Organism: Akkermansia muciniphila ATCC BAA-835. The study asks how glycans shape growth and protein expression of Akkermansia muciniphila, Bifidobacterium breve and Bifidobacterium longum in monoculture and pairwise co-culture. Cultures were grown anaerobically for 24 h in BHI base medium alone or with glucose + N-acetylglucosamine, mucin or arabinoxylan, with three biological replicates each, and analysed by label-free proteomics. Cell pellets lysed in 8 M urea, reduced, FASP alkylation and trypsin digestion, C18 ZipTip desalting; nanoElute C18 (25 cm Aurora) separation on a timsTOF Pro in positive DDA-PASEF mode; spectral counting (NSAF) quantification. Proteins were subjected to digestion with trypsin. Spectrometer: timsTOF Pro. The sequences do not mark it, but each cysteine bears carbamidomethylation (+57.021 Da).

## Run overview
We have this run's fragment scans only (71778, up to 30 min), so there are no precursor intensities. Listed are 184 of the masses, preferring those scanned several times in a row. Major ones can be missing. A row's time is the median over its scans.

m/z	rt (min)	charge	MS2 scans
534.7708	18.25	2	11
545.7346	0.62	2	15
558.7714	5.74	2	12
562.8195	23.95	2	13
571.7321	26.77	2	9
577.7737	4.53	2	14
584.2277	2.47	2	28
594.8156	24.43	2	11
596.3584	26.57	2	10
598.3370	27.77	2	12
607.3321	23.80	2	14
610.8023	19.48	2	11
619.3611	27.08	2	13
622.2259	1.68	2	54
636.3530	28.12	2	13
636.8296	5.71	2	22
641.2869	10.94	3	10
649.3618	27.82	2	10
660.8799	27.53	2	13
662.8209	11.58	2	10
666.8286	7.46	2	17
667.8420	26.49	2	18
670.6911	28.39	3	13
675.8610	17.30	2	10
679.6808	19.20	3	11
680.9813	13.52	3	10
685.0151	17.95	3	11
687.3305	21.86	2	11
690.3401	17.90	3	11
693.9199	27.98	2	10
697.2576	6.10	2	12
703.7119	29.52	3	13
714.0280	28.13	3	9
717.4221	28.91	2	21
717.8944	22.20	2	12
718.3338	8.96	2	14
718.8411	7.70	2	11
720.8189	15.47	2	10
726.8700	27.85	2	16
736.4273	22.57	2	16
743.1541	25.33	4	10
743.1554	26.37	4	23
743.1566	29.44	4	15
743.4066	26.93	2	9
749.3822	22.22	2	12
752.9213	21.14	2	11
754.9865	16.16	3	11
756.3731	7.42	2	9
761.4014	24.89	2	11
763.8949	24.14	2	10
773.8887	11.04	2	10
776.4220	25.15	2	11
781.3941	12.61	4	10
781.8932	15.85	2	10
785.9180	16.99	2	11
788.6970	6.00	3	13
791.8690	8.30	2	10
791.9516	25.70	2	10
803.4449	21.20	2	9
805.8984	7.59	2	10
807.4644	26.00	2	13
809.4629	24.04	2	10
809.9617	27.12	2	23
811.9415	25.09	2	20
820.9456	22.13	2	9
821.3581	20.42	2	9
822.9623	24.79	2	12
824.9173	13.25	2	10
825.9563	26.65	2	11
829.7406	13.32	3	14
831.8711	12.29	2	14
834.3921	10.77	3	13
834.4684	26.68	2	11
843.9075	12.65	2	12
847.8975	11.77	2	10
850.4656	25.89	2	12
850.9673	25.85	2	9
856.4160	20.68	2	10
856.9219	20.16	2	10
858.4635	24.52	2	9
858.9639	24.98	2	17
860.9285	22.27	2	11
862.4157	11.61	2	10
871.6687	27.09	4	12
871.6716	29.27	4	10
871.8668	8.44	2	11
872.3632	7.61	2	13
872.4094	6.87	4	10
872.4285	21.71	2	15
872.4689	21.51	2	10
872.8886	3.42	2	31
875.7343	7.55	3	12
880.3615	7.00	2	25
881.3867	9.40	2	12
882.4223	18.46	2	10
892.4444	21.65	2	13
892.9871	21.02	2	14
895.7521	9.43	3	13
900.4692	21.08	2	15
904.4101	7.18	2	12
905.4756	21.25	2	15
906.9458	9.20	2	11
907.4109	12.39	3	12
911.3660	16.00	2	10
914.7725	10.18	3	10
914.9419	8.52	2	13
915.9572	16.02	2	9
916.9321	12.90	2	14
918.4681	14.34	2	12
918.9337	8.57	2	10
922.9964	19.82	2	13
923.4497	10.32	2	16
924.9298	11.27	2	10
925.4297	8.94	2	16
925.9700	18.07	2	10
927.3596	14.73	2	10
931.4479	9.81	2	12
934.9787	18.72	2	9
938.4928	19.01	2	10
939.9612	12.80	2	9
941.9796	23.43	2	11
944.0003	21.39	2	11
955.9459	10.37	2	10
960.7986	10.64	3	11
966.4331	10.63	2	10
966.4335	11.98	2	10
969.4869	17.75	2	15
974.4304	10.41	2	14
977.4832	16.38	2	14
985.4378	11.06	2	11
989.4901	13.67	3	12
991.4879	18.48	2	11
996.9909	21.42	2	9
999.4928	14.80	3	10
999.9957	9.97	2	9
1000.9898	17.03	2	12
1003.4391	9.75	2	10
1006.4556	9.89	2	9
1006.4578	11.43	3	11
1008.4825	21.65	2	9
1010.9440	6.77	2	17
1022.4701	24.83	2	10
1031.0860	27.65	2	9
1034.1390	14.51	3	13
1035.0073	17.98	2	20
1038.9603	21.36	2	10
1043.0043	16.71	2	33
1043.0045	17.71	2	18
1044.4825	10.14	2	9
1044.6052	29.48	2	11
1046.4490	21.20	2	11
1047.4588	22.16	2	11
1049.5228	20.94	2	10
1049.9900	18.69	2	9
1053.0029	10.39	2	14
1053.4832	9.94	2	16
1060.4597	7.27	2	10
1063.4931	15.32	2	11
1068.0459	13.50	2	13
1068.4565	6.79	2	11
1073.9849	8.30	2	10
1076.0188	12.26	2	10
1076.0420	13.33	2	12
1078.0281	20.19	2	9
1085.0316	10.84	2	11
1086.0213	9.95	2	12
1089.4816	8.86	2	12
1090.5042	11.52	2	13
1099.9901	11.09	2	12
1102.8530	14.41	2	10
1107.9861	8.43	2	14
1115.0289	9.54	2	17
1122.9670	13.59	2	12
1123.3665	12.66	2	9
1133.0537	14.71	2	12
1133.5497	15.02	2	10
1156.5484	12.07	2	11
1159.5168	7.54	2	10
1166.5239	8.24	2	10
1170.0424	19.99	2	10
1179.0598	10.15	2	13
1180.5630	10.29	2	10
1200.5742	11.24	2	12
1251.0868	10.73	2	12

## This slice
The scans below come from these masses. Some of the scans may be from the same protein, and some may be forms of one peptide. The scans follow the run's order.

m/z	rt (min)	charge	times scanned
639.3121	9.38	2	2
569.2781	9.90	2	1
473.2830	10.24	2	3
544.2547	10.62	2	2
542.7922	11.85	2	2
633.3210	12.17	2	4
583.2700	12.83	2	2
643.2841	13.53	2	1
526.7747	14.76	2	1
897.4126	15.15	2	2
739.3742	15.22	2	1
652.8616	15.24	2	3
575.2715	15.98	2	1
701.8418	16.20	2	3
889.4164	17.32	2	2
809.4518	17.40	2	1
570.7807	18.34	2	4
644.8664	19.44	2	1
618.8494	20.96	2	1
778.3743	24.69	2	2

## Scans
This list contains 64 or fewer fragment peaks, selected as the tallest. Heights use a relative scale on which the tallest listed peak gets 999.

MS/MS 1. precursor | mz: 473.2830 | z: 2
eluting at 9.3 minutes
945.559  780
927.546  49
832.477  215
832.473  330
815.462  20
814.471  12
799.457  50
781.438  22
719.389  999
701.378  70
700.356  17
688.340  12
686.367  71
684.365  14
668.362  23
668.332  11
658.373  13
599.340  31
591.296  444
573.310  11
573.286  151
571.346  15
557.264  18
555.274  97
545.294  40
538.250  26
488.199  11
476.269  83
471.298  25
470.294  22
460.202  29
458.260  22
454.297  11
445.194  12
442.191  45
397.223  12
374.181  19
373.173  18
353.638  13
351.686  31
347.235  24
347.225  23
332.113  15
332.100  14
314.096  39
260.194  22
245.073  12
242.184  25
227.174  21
Identified fragments: 260.194 [y2], 347.225 [y3], 476.269 [y4], 591.296 [y5], 719.389 [y6], 832.477 [y7], 227.174 [b2], 470.294 [b4], 599.340 [b5], 686.367 [b6], 799.457 [b7], 242.184 [y2-18], 458.260 [y4-18], 573.286 [y5-18], 701.378 [y6-18], 351.686 [y6-17(2+)], 814.471 [y7-18], 668.362 [b6-18], 781.438 [b7-18], 571.346 [a5], 658.373 [a6], 945.559 [precursor], 373.173 [int. KDE], 445.194 [int. DESL], 460.202 [int. KDES]
Sequence: LLKDESLK, probability 99%

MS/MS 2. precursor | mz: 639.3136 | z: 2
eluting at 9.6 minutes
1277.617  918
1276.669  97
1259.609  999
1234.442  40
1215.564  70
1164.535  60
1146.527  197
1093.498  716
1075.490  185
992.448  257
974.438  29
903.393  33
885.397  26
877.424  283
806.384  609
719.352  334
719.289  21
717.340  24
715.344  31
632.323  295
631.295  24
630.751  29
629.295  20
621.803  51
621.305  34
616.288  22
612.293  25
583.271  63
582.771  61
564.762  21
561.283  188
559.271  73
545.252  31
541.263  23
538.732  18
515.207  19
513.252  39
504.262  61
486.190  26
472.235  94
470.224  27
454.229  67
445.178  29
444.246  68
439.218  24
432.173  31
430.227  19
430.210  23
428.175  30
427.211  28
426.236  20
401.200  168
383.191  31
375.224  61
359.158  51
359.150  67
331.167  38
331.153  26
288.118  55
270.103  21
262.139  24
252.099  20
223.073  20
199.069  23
Identified fragments: 262.139 [y2], 375.224 [y3], 504.262 [y4], 561.283 [y5], 632.323 [y6], 719.352 [y7], 806.384 [y8], 877.424 [y9], 439.218 [y9(2+)], 992.448 [y10], 1093.498 [y11], 1164.535 [y12], 582.771 [y12(2+)], 401.200 [b4], 472.235 [b5], 559.271 [b6], 717.340 [b8], 903.393 [b10], 430.210 [y9-18(2+)], 974.438 [y10-18], 1075.490 [y11-18], 538.732 [y11-17(2+)], 1146.527 [y12-18], 383.191 [b4-18], 454.229 [b5-18], 541.263 [b6-18], 885.397 [b10-18], 444.246 [a5], 1277.617 [precursor], 288.118 [int. ATD], 583.271 [y12(2+) isotope]
Sequence: LATDASSAGEIDK, probability 99%

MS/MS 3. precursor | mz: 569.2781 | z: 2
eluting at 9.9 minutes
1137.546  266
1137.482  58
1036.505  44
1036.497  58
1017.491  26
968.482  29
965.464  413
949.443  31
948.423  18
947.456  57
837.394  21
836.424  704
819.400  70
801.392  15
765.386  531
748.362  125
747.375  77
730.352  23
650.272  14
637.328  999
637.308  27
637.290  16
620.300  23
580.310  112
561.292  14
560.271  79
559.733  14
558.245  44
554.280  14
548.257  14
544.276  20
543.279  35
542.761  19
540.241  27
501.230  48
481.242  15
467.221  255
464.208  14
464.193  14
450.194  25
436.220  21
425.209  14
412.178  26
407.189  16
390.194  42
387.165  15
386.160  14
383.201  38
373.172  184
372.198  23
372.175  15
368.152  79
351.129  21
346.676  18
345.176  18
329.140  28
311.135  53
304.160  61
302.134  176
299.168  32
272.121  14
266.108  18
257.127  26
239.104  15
Identified fragments: 304.160 [y2], 467.221 [y3], 580.310 [y4], 637.328 [y5], 765.386 [y6], 383.201 [y6(2+)], 836.424 [y7], 965.464 [y8], 1036.505 [y9], 302.134 [b3], 373.172 [b4], 501.230 [b5], 558.245 [b6], 450.194 [y3-17], 620.300 [y5-17], 747.375 [y6-18], 748.362 [y6-17], 819.400 [y7-17], 947.456 [y8-18], 540.241 [b6-18], 345.176 [a4], 560.271 [precursor-18(2+)], 1137.546 [precursor], 272.121 [int. AEA], 299.168 [int. QGL]
Sequence: TAEAQGLYER, probability 99%

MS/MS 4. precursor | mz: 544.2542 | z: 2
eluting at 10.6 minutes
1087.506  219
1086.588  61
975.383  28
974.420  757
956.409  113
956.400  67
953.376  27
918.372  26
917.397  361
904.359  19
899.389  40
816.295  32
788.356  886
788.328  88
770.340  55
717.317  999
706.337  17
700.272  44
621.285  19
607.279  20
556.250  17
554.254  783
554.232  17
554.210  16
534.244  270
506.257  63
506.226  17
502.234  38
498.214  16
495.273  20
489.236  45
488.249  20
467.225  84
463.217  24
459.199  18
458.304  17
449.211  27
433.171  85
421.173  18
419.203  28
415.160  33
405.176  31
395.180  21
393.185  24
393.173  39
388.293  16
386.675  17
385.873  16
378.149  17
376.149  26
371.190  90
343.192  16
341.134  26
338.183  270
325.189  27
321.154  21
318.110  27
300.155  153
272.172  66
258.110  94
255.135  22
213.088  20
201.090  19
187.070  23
Identified fragments: 338.183 [y2], 467.225 [y3], 554.254 [y4], 717.317 [y5], 788.356 [y6], 917.397 [y7], 459.199 [y7(2+)], 974.420 [y8], 300.155 [b3], 371.190 [b4], 621.285 [b6], 321.154 [y2-17], 449.211 [y3-18], 770.340 [y6-18], 899.389 [y7-18], 956.409 [y8-18], 1087.506 [precursor], 187.070 [int. GE], 258.110 [int. GEA], 421.173 [int. GEAY]
Sequence: LGEAYSEYR, probability 99%

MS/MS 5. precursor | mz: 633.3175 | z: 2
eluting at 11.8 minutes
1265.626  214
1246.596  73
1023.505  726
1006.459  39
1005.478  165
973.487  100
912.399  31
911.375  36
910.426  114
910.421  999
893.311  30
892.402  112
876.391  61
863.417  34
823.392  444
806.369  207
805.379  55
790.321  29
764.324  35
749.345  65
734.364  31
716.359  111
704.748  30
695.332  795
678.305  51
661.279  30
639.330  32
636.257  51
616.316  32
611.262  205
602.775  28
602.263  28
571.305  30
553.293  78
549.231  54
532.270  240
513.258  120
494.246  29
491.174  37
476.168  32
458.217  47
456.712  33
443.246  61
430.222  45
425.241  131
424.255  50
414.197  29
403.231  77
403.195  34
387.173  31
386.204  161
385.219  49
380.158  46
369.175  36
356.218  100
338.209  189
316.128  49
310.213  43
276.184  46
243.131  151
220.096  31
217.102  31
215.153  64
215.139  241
Identified fragments: 403.231 [y3], 532.270 [y4], 695.332 [y5], 823.392 [y6], 910.426 [y7], 1023.505 [y8], 243.131 [b2], 356.218 [b3], 443.246 [b4], 571.305 [b5], 734.364 [b6], 863.417 [b7], 385.219 [y3-18], 386.204 [y3-17], 678.305 [y5-17], 805.379 [y6-18], 806.369 [y6-17], 403.195 [y6-18(2+)], 892.402 [y7-18], 1005.478 [y8-18], 1006.459 [y8-17], 338.209 [b3-18], 425.241 [b4-18], 553.293 [b5-18], 716.359 [b6-18], 215.139 [a2], 1265.626 [precursor], 549.231 [int. QYEQ]
Sequence: EILSQYEQQK, probability 99%

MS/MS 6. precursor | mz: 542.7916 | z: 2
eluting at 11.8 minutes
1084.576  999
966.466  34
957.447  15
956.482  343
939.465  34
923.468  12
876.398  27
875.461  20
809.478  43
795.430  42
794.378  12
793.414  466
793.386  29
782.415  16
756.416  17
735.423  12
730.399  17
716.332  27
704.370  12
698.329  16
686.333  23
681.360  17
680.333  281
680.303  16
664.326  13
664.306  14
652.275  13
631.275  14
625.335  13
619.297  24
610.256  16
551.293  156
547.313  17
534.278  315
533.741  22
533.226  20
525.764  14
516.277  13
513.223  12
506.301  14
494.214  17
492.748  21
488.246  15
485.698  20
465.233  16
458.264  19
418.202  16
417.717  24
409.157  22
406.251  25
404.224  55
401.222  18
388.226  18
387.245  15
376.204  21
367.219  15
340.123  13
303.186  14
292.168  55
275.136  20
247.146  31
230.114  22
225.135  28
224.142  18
Identified fragments: 404.224 [y3], 551.293 [y4], 680.333 [y5], 793.414 [y6], 956.482 [y7], 292.168 [b2], 681.360 [b5], 782.415 [b6], 939.465 [y7-17], 275.136 [b2-17], 388.226 [b3-17], 516.277 [b4-18], 664.326 [b5-17], 534.278 [precursor-17(2+)], 1084.576 [precursor], 230.114 [int. TQ]
Sequence: KYLEFTQR, probability 99%

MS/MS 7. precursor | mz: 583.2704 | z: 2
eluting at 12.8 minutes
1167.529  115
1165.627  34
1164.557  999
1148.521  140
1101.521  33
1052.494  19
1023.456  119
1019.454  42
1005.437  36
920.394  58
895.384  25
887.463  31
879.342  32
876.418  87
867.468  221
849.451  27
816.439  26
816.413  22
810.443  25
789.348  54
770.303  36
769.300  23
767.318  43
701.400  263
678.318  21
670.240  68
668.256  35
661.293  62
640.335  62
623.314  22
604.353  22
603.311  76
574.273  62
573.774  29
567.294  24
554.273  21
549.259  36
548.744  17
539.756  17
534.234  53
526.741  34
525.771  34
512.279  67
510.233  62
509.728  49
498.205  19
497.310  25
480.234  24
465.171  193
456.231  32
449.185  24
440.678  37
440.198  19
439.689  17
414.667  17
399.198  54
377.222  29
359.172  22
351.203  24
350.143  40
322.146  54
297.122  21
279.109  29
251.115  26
Identified fragments: 603.311 [y5], 876.418 [y7], 1023.456 [y8], 1005.437 [y8-18], 574.273 [precursor-18(2+)]
Sequence: AAM(+15.99)CLEELGR, probability 90%

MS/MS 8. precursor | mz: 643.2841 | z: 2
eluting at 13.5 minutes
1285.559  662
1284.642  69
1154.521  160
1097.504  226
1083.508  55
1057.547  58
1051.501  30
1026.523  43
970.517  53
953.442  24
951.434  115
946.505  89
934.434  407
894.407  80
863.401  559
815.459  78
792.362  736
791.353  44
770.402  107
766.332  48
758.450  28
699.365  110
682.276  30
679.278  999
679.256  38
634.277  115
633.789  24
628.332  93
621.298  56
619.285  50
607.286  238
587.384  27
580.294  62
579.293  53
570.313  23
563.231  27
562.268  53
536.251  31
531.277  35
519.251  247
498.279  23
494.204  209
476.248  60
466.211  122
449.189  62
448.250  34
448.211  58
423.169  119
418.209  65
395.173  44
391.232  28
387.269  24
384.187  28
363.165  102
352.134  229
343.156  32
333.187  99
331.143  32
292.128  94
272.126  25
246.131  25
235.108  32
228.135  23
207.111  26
Identified fragments: 333.187 [y3], 448.211 [y4], 519.251 [y5], 679.278 [y6], 792.362 [y7], 863.401 [y8], 934.434 [y9], 1097.504 [y10], 1154.521 [y11], 352.134 [b3], 423.169 [b4], 494.204 [b5], 607.286 [b6], 331.143 [y6-18(2+)], 395.173 [a4], 466.211 [a5], 579.293 [a6], 634.277 [precursor-18(2+)], 1285.559 [precursor], 207.111 [int. YA-28], 235.108 [int. YA], 292.128 [int. GYA], 363.165 [int. GYAA]
Sequence: MGYAALCADTGR, probability 99%
Apparently also in the isolation window: NLSSLAAPETPGK (2+, m/z 642.84): 228.135 [b2], 531.277 [y5], 628.332 [y6], 699.365 [y7], 770.402 [y8], 970.517 [y10], 1057.547 [y11]

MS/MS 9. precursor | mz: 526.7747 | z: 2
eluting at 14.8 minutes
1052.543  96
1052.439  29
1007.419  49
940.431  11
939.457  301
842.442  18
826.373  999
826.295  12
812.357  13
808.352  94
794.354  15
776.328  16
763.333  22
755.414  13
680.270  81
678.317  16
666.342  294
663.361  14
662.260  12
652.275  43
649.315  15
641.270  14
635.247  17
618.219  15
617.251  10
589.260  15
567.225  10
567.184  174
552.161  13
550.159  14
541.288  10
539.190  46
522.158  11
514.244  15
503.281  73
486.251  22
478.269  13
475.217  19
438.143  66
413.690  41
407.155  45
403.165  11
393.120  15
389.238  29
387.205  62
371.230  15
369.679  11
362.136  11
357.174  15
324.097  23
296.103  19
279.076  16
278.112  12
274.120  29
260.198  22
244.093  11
Identified fragments: 260.198 [y2], 389.238 [y3], 503.281 [y4], 666.342 [y5], 826.373 [y6], 413.690 [y6(2+)], 939.457 [y7], 387.205 [b3], 371.230 [y3-18], 486.251 [y4-17], 649.315 [y5-17], 776.328 [b6-17], 1052.543 [precursor], 244.093 [int. NE], 274.120 [int. LC], 278.112 [int. YN], 296.103 [int. CY-28], 324.097 [int. CY], 357.174 [int. NEL], 407.155 [int. YNE], 438.143 [int. CYN], 567.184 [int. CYNE]
Sequence: LLCYNELK, probability 99%

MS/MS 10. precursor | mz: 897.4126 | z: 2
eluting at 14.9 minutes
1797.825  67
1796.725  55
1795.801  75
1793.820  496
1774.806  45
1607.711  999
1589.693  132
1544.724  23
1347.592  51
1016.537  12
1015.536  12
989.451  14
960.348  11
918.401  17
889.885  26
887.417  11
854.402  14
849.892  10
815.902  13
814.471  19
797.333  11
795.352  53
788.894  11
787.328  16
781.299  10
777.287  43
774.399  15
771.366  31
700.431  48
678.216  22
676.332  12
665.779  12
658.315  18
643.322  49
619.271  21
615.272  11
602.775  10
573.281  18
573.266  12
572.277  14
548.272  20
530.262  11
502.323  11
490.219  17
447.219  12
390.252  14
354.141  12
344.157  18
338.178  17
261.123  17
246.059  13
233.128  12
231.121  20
Identified fragments: 338.178 [y2], 572.277 [y4], 643.322 [y5], 771.366 [y6], 918.401 [y7], 989.451 [y8], 1347.592 [y11], 1607.711 [y13], 447.219 [b4], 548.272 [b5], 676.332 [b6], 615.272 [y10-17(2+)], 665.779 [y11-17(2+)], 1589.693 [y13-18], 795.352 [y13-18(2+)], 530.262 [b5-18], 658.315 [b6-18], 233.128 [int. PY-28], 261.123 [int. PY], 619.271 [int. PYTQE]
Sequence: SVPYTQEAM(+15.99)QASFYR, probability 99%

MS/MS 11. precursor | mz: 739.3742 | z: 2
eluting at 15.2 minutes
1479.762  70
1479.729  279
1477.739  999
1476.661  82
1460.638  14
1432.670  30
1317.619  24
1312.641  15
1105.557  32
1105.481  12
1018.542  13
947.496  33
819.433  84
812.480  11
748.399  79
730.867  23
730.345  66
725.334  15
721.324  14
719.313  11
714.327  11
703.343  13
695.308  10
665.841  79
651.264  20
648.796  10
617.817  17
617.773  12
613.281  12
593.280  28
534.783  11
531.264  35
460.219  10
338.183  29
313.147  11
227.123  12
Identified fragments: 338.183 [y2], 748.399 [y6], 819.433 [y7], 947.496 [y8], 1018.542 [y9], 1105.557 [y10], 665.841 [y12(2+)], 460.219 [b4], 531.264 [b5], 730.345 [b7], 1312.641 [y12-18], 730.867 [precursor-17(2+)], 1477.739 [precursor]
Sequence: FPQSAQAPLAEYR, probability 99%

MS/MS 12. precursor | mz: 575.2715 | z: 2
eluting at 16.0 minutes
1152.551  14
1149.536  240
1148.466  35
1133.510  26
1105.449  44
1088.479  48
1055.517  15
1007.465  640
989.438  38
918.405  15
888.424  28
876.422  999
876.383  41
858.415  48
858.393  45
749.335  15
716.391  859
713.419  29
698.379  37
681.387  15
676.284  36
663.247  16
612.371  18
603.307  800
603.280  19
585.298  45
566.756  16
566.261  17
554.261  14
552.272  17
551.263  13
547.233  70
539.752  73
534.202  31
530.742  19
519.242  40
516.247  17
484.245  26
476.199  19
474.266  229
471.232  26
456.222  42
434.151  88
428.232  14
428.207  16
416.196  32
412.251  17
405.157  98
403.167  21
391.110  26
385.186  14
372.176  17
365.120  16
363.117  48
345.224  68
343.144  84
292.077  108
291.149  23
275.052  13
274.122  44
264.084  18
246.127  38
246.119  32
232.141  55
Relative to scan 7, the neutral mass is about 16.00 Da lighter. The peaks in common include that scan's y5 and y7. Shifted by that mass: that scan's y8 to 1007.465.
Identified fragments: 232.141 [y2], 345.224 [y3], 474.266 [y4], 603.307 [y5], 716.391 [y6], 876.422 [y7], 1007.465 [y8], 539.752 [y9(2+)], 274.122 [b3], 434.151 [b4], 547.233 [b5], 676.284 [b6], 918.405 [b8], 585.298 [y5-18], 698.379 [y6-18], 858.415 [y7-18], 989.438 [y8-18], 530.742 [y9-18(2+)], 246.127 [a3], 519.242 [a5], 566.261 [precursor-18(2+)], 566.756 [precursor-17(2+)], 1149.536 [precursor], 264.084 [int. MC-28], 292.077 [int. MC], 363.117 [int. AMC], 372.176 [int. LEE], 403.167 [int. CLE], 476.199 [int. AMCL], 534.202 [int. MCLE]
Sequence: AAMCLEELGR, probability 99%

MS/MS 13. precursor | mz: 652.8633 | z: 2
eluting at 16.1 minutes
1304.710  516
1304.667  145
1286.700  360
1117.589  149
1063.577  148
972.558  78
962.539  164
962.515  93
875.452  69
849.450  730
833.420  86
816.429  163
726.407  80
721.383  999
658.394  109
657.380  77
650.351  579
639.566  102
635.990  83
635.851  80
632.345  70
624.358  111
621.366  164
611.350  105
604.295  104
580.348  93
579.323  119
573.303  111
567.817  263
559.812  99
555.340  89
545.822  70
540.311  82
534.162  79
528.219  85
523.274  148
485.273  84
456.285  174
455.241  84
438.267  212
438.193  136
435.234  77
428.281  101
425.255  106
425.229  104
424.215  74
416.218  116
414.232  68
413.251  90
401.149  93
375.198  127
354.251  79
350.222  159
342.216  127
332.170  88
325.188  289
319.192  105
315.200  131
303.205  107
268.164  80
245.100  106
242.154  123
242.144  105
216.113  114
Identified fragments: 319.192 [y3], 579.323 [y5], 650.351 [y6], 721.383 [y7], 849.450 [y8], 425.229 [y8(2+)], 962.539 [y9], 1063.577 [y10], 567.817 [y11(2+)], 624.358 [y12(2+)], 242.154 [b3], 456.285 [b5], 726.407 [b8], 632.345 [y6-18], 416.218 [y8-18(2+)], 1117.589 [y11-17], 325.188 [b4-18], 438.267 [b5-18], 414.232 [int. ATLQ]
Sequence: GIATLQAAM(+15.99)LATK, probability 99%

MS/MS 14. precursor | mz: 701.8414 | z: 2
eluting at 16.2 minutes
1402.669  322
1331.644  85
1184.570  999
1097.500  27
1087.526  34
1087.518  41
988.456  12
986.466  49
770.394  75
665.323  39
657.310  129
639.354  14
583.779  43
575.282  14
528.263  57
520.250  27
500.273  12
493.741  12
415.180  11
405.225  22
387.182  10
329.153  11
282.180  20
Identified fragments: 405.225 [y3], 520.250 [y4], 657.310 [y5], 770.394 [y6], 986.466 [y8], 493.741 [y8(2+)], 1087.518 [y9], 1184.570 [y10], 1331.644 [y11], 583.779 [y10-18(2+)], 1402.669 [precursor], 415.180 [int. PTSE], 528.263 [int. PTSEL], 665.323 [int. PTSELH]
Sequence: AFPTSELHDMVR, probability 99%

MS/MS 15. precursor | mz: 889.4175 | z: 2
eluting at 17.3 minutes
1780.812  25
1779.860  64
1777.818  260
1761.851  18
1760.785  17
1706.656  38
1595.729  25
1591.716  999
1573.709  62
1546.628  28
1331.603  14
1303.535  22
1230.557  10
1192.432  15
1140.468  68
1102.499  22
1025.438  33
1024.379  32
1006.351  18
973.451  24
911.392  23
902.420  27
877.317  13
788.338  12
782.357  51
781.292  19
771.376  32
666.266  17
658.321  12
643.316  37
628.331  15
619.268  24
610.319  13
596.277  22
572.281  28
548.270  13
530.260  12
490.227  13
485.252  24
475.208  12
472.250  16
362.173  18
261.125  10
Relative to scan 10, the neutral mass is about 15.99 Da lighter. Shared peaks include scan 10's b5, y4, y5 and y6. Shifted by that mass: that scan's y7 to 902.420, y8 to 973.451, y11 to 1331.603, y13 to 1591.716.
Identified fragments: 485.252 [y3], 572.281 [y4], 643.316 [y5], 771.376 [y6], 902.420 [y7], 973.451 [y8], 1102.499 [y9], 1230.557 [y10], 1331.603 [y11], 1591.716 [y13], 548.270 [b5], 1573.709 [y13-18], 530.260 [b5-18], 658.321 [b6-18], 788.338 [b7-17], 1777.818 [precursor], 261.125 [int. PY], 362.173 [int. PYT], 490.227 [int. PYTQ], 619.268 [int. PYTQE]
Sequence: SVPYTQEAMQASFYR, probability 90%

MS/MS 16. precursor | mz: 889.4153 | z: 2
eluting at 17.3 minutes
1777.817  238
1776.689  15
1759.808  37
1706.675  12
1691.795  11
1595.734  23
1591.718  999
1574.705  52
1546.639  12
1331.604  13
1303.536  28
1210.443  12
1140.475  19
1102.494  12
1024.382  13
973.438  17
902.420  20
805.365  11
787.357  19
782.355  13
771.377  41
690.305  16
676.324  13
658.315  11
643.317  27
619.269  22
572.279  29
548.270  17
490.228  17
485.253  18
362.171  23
The same precursor as scan 15 and at about the same time. The peaks in common include that scan's y4, y5, y6, y7, y8, y9, y11 and y13.
Identified fragments: 485.253 [y3], 572.279 [y4], 643.317 [y5], 771.377 [y6], 902.420 [y7], 973.438 [y8], 1102.494 [y9], 1331.604 [y11], 1591.718 [y13], 548.270 [b5], 676.324 [b6], 805.365 [b7], 1574.705 [y13-17], 658.315 [b6-18], 787.357 [b7-18], 1777.817 [precursor], 362.171 [int. PYT], 490.228 [int. PYTQ], 619.269 [int. PYTQE], 690.305 [int. PYTQEA]
Sequence: SVPYTQEAMQASFYR, probability 99%

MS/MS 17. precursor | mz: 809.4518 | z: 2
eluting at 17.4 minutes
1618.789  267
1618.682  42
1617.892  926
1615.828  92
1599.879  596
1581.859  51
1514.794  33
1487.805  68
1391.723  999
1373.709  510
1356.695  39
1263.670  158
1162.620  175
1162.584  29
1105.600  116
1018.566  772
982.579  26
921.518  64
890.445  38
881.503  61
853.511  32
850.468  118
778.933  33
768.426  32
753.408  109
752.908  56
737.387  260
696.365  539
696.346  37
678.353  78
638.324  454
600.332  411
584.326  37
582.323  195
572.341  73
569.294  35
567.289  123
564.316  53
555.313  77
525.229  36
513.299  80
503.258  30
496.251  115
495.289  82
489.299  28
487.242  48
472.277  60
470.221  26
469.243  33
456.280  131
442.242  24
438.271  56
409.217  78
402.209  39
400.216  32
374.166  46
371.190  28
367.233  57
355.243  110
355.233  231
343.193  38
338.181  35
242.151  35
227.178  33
Identified fragments: 338.181 [y2], 409.217 [y3], 496.251 [y4], 567.289 [y5], 638.324 [y6], 737.387 [y7], 850.468 [y8], 921.518 [y9], 1018.566 [y10], 1105.600 [y11], 1162.620 [y12], 1263.670 [y13], 1391.723 [y14], 696.365 [y14(2+)], 752.908 [y15(2+)], 227.178 [b2], 355.233 [b3], 456.280 [b4], 513.299 [b5], 600.332 [b6], 768.426 [b8], 881.503 [b9], 1373.709 [y14-18], 1487.805 [y15-17], 438.271 [b4-18], 495.289 [b5-18], 582.323 [b6-18], 572.341 [a6], 853.511 [a9], 1617.892 [precursor], 242.151 [int. IQ], 374.166 [int. QTGS], 400.216 [int. IQTG]
Sequence: LIQTGSPALVAASAYR, probability 99%

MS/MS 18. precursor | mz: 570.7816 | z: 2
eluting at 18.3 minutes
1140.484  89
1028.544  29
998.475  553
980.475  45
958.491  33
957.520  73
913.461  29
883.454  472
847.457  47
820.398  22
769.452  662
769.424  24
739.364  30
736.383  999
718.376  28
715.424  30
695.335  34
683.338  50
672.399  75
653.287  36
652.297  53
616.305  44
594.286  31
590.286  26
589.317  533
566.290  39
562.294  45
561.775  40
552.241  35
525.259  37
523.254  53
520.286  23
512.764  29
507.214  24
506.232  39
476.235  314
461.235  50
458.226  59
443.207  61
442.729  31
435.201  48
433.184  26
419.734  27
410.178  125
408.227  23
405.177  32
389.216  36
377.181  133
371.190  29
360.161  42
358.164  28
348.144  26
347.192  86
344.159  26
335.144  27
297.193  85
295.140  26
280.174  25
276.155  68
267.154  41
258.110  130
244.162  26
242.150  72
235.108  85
Identified fragments: 276.155 [y2], 347.192 [y3], 476.235 [y4], 589.317 [y5], 736.383 [y6], 883.454 [y7], 998.475 [y8], 258.110 [b3], 405.177 [b4], 552.241 [b5], 458.226 [y4-18], 718.376 [y6-18], 980.475 [y8-18], 377.181 [a4], 561.775 [precursor-18(2+)], 408.227 [int. FFL], 461.235 [int. FLEA], 523.254 [int. DFFL]
Sequence: AADFFLEAEK, probability 99%
Apparently also in the isolation window: LAGMPAVIVDR (2+, m/z 571.32): 242.150 [b3], 389.216 [y3], 672.399 [y6], 769.452 [y7], 957.520 [y9]

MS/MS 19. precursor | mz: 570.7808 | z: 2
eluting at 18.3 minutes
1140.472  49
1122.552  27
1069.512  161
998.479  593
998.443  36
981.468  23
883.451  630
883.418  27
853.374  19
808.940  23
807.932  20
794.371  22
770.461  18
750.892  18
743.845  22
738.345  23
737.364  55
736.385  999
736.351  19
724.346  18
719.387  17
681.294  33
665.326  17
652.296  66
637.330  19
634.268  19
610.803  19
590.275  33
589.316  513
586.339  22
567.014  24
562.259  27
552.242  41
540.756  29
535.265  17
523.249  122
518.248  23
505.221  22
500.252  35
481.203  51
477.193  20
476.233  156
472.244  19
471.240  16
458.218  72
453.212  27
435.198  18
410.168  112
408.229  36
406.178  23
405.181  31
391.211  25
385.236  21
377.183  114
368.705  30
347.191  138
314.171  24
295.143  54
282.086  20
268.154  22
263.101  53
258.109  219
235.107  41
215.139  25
The same precursor as scan 18 and at about the same time. The peaks in common include scan 18's b3, b5, y3, y4, y5, y6, y7 and y8.
Identified fragments: 347.191 [y3], 476.233 [y4], 589.316 [y5], 736.385 [y6], 883.451 [y7], 998.479 [y8], 1069.512 [y9], 535.265 [y9(2+)], 258.109 [b3], 552.242 [b5], 665.326 [b6], 794.371 [b7], 458.218 [y4-18], 637.330 [a6], 235.107 [int. DF-28], 263.101 [int. DF], 295.143 [int. FF], 314.171 [int. LEA], 408.229 [int. FFL], 410.168 [int. DFF], 481.203 [int. ADFF], 523.249 [int. DFFL]
Sequence: AADFFLEAEK, probability 99%

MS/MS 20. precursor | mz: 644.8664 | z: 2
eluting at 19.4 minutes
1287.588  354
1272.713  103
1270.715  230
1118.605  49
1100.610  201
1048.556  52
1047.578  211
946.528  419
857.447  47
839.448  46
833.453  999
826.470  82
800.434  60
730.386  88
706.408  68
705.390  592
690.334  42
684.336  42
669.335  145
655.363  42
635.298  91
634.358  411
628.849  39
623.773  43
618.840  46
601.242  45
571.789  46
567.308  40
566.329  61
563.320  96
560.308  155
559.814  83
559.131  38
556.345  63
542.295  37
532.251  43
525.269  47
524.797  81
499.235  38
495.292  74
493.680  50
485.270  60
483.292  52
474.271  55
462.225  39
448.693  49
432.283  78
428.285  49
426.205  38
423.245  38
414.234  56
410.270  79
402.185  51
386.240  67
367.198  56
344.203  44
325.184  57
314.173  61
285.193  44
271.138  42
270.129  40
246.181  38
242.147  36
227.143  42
Compared with scan 13, this peptide measures about 15.99 Da lighter. Shared peaks include that scan's b3. Shifted by that mass: that scan's y5 to 563.320, y6 to 634.358, y7 to 705.390, y8 to 833.453, y9 to 946.528.
Identified fragments: 432.283 [y4], 563.320 [y5], 634.358 [y6], 705.390 [y7], 833.453 [y8], 946.528 [y9], 1047.578 [y10], 1118.605 [y11], 559.814 [y11(2+)], 242.147 [b3], 655.363 [b7], 857.447 [b9], 344.203 [y7-18(2+)], 1100.610 [y11-18], 325.184 [b4-18], 566.329 [b6-18], 567.308 [b6-17], 839.448 [b9-18], 271.138 [int. QAA], 414.234 [int. ATLQ]
Sequence: GIATLQAAMLATK, probability 99%

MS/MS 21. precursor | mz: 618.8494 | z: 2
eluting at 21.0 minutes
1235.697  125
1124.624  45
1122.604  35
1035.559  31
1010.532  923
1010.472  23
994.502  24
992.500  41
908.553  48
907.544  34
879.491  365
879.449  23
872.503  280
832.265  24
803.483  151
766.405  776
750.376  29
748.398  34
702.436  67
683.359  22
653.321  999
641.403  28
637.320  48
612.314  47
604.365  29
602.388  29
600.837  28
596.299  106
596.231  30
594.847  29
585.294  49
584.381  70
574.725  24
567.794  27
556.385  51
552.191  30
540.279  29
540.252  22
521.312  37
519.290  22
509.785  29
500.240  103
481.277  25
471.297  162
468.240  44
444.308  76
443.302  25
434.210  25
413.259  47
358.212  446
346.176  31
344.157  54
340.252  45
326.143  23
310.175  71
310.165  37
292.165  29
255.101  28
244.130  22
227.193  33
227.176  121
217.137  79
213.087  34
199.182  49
Identified fragments: 310.175 [y2], 468.240 [y4], 596.299 [y5], 653.321 [y6], 766.405 [y7], 879.491 [y8], 1010.532 [y9], 227.176 [b2], 358.212 [b3], 471.297 [b4], 584.381 [b5], 641.403 [b6], 292.165 [y2-18], 748.398 [y7-18], 199.182 [a2], 443.302 [a4], 556.385 [a5], 344.157 [int. GQSA]
Sequence: LLMLLGQSAYK, probability 90%

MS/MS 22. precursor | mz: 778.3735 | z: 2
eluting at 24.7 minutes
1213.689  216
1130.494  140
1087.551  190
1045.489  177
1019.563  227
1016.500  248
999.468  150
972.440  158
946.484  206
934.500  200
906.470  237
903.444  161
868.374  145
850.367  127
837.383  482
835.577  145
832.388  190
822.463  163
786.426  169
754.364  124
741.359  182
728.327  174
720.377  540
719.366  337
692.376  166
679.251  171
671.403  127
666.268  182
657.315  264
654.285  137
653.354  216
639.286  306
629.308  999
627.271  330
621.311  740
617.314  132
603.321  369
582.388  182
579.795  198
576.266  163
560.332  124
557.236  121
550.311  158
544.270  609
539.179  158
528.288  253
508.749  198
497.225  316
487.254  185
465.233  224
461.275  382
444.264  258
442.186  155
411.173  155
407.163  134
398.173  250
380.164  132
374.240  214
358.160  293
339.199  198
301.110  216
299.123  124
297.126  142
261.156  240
Identified fragments: 297.126 [y2], 398.173 [y3], 837.383 [y8], 261.156 [b2], 374.240 [b3], 461.275 [b4], 719.366 [b7], 1016.500 [b10], 1087.551 [b11], 380.164 [y3-18], 999.468 [b10-17]
Sequence: LFLSSGNPEAAATMF, probability 99%

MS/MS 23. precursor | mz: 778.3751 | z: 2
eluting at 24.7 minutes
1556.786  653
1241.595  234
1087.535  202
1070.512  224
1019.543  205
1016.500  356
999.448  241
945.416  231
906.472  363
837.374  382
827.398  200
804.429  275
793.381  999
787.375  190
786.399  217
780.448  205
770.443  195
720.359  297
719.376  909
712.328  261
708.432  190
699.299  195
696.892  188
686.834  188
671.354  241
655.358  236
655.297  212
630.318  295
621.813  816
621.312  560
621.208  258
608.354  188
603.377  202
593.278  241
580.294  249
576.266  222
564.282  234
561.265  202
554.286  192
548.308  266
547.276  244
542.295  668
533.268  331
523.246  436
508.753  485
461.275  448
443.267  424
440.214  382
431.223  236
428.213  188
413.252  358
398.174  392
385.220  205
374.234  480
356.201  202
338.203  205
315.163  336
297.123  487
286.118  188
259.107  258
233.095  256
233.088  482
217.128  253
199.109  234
The same precursor as scan 22 and at about the same time. Shared peaks include scan 22's b4, b7, b10, b11, y2, y3 and y8.
Identified fragments: 297.123 [y2], 398.174 [y3], 837.374 [y8], 461.275 [b4], 548.308 [b5], 719.376 [b7], 1016.500 [b10], 1087.535 [b11], 593.278 [y6-18], 443.267 [b4-18], 1070.512 [b11-17], 1241.595 [b13-18], 315.163 [int. AAAT], 440.214 [int. PEAAA]
Sequence: LFLSSGNPEAAATMF, probability 99%

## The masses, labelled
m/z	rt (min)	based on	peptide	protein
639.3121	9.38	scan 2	LATDASSAGEIDK	Tetratricopeptide TPR_2 repeat protein (B2URI0)
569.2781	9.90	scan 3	TAEAQGLYER	Tetratricopeptide TPR_2 repeat protein (B2URI0)
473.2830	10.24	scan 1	LLKDESLK	Tetratricopeptide TPR_2 repeat protein (B2URI0)
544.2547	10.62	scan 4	LGEAYSEYR	Tetratricopeptide TPR_2 repeat protein (B2URI0)
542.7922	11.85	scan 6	KYLEFTQR	Tetratricopeptide TPR_2 repeat protein (B2URI0)
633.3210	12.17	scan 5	EILSQYEQQK	Tetratricopeptide TPR_2 repeat protein (B2URI0)
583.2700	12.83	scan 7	AAM(+15.99)CLEELGR	Tetratricopeptide TPR_2 repeat protein (B2URI0)
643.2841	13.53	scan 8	MGYAALCADTGR	Tetratricopeptide TPR_2 repeat protein (B2URI0)
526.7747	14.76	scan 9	LLCYNELK	Tetratricopeptide TPR_2 repeat protein (B2URI0)
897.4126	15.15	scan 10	SVPYTQEAM(+15.99)QASFYR	Tetratricopeptide TPR_2 repeat protein (B2URI0)
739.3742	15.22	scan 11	FPQSAQAPLAEYR	Tetratricopeptide TPR_2 repeat protein (B2URI0)
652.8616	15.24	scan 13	GIATLQAAM(+15.99)LATK	Tetratricopeptide TPR_2 repeat protein (B2URI0)
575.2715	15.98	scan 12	AAMCLEELGR	Tetratricopeptide TPR_2 repeat protein (B2URI0)
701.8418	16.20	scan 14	AFPTSELHDMVR	Tetratricopeptide TPR_2 repeat protein (B2URI0)
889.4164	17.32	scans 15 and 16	SVPYTQEAMQASFYR	Tetratricopeptide TPR_2 repeat protein (B2URI0)
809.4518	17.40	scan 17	LIQTGSPALVAASAYR	Tetratricopeptide TPR_2 repeat protein (B2URI0)
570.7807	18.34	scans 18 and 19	AADFFLEAEK	Tetratricopeptide TPR_2 repeat protein (B2URI0)
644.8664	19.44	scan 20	GIATLQAAMLATK	Tetratricopeptide TPR_2 repeat protein (B2URI0)
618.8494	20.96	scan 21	LLMLLGQSAYK	Tetratricopeptide TPR_2 repeat protein (B2URI0)
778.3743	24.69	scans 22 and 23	LFLSSGNPEAAATMF	Tetratricopeptide TPR_2 repeat protein (B2URI0)

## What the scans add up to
- Scans 1, 2, 3, 4, 5, 6, 7, 8, 9, 10, 11, 12, 13, 14, 15, 16, 17, 18, 19, 20, 21, 22 and 23: 17 peptides of Tetratricopeptide TPR_2 repeat protein (Amuc_1240, B2URI0). These scans cover residues 61-91, 102-130, 158-172, 191-211, 225-237, 241-258, 280-289, 302-312, 319-351 and 369-380 of its 795 residues.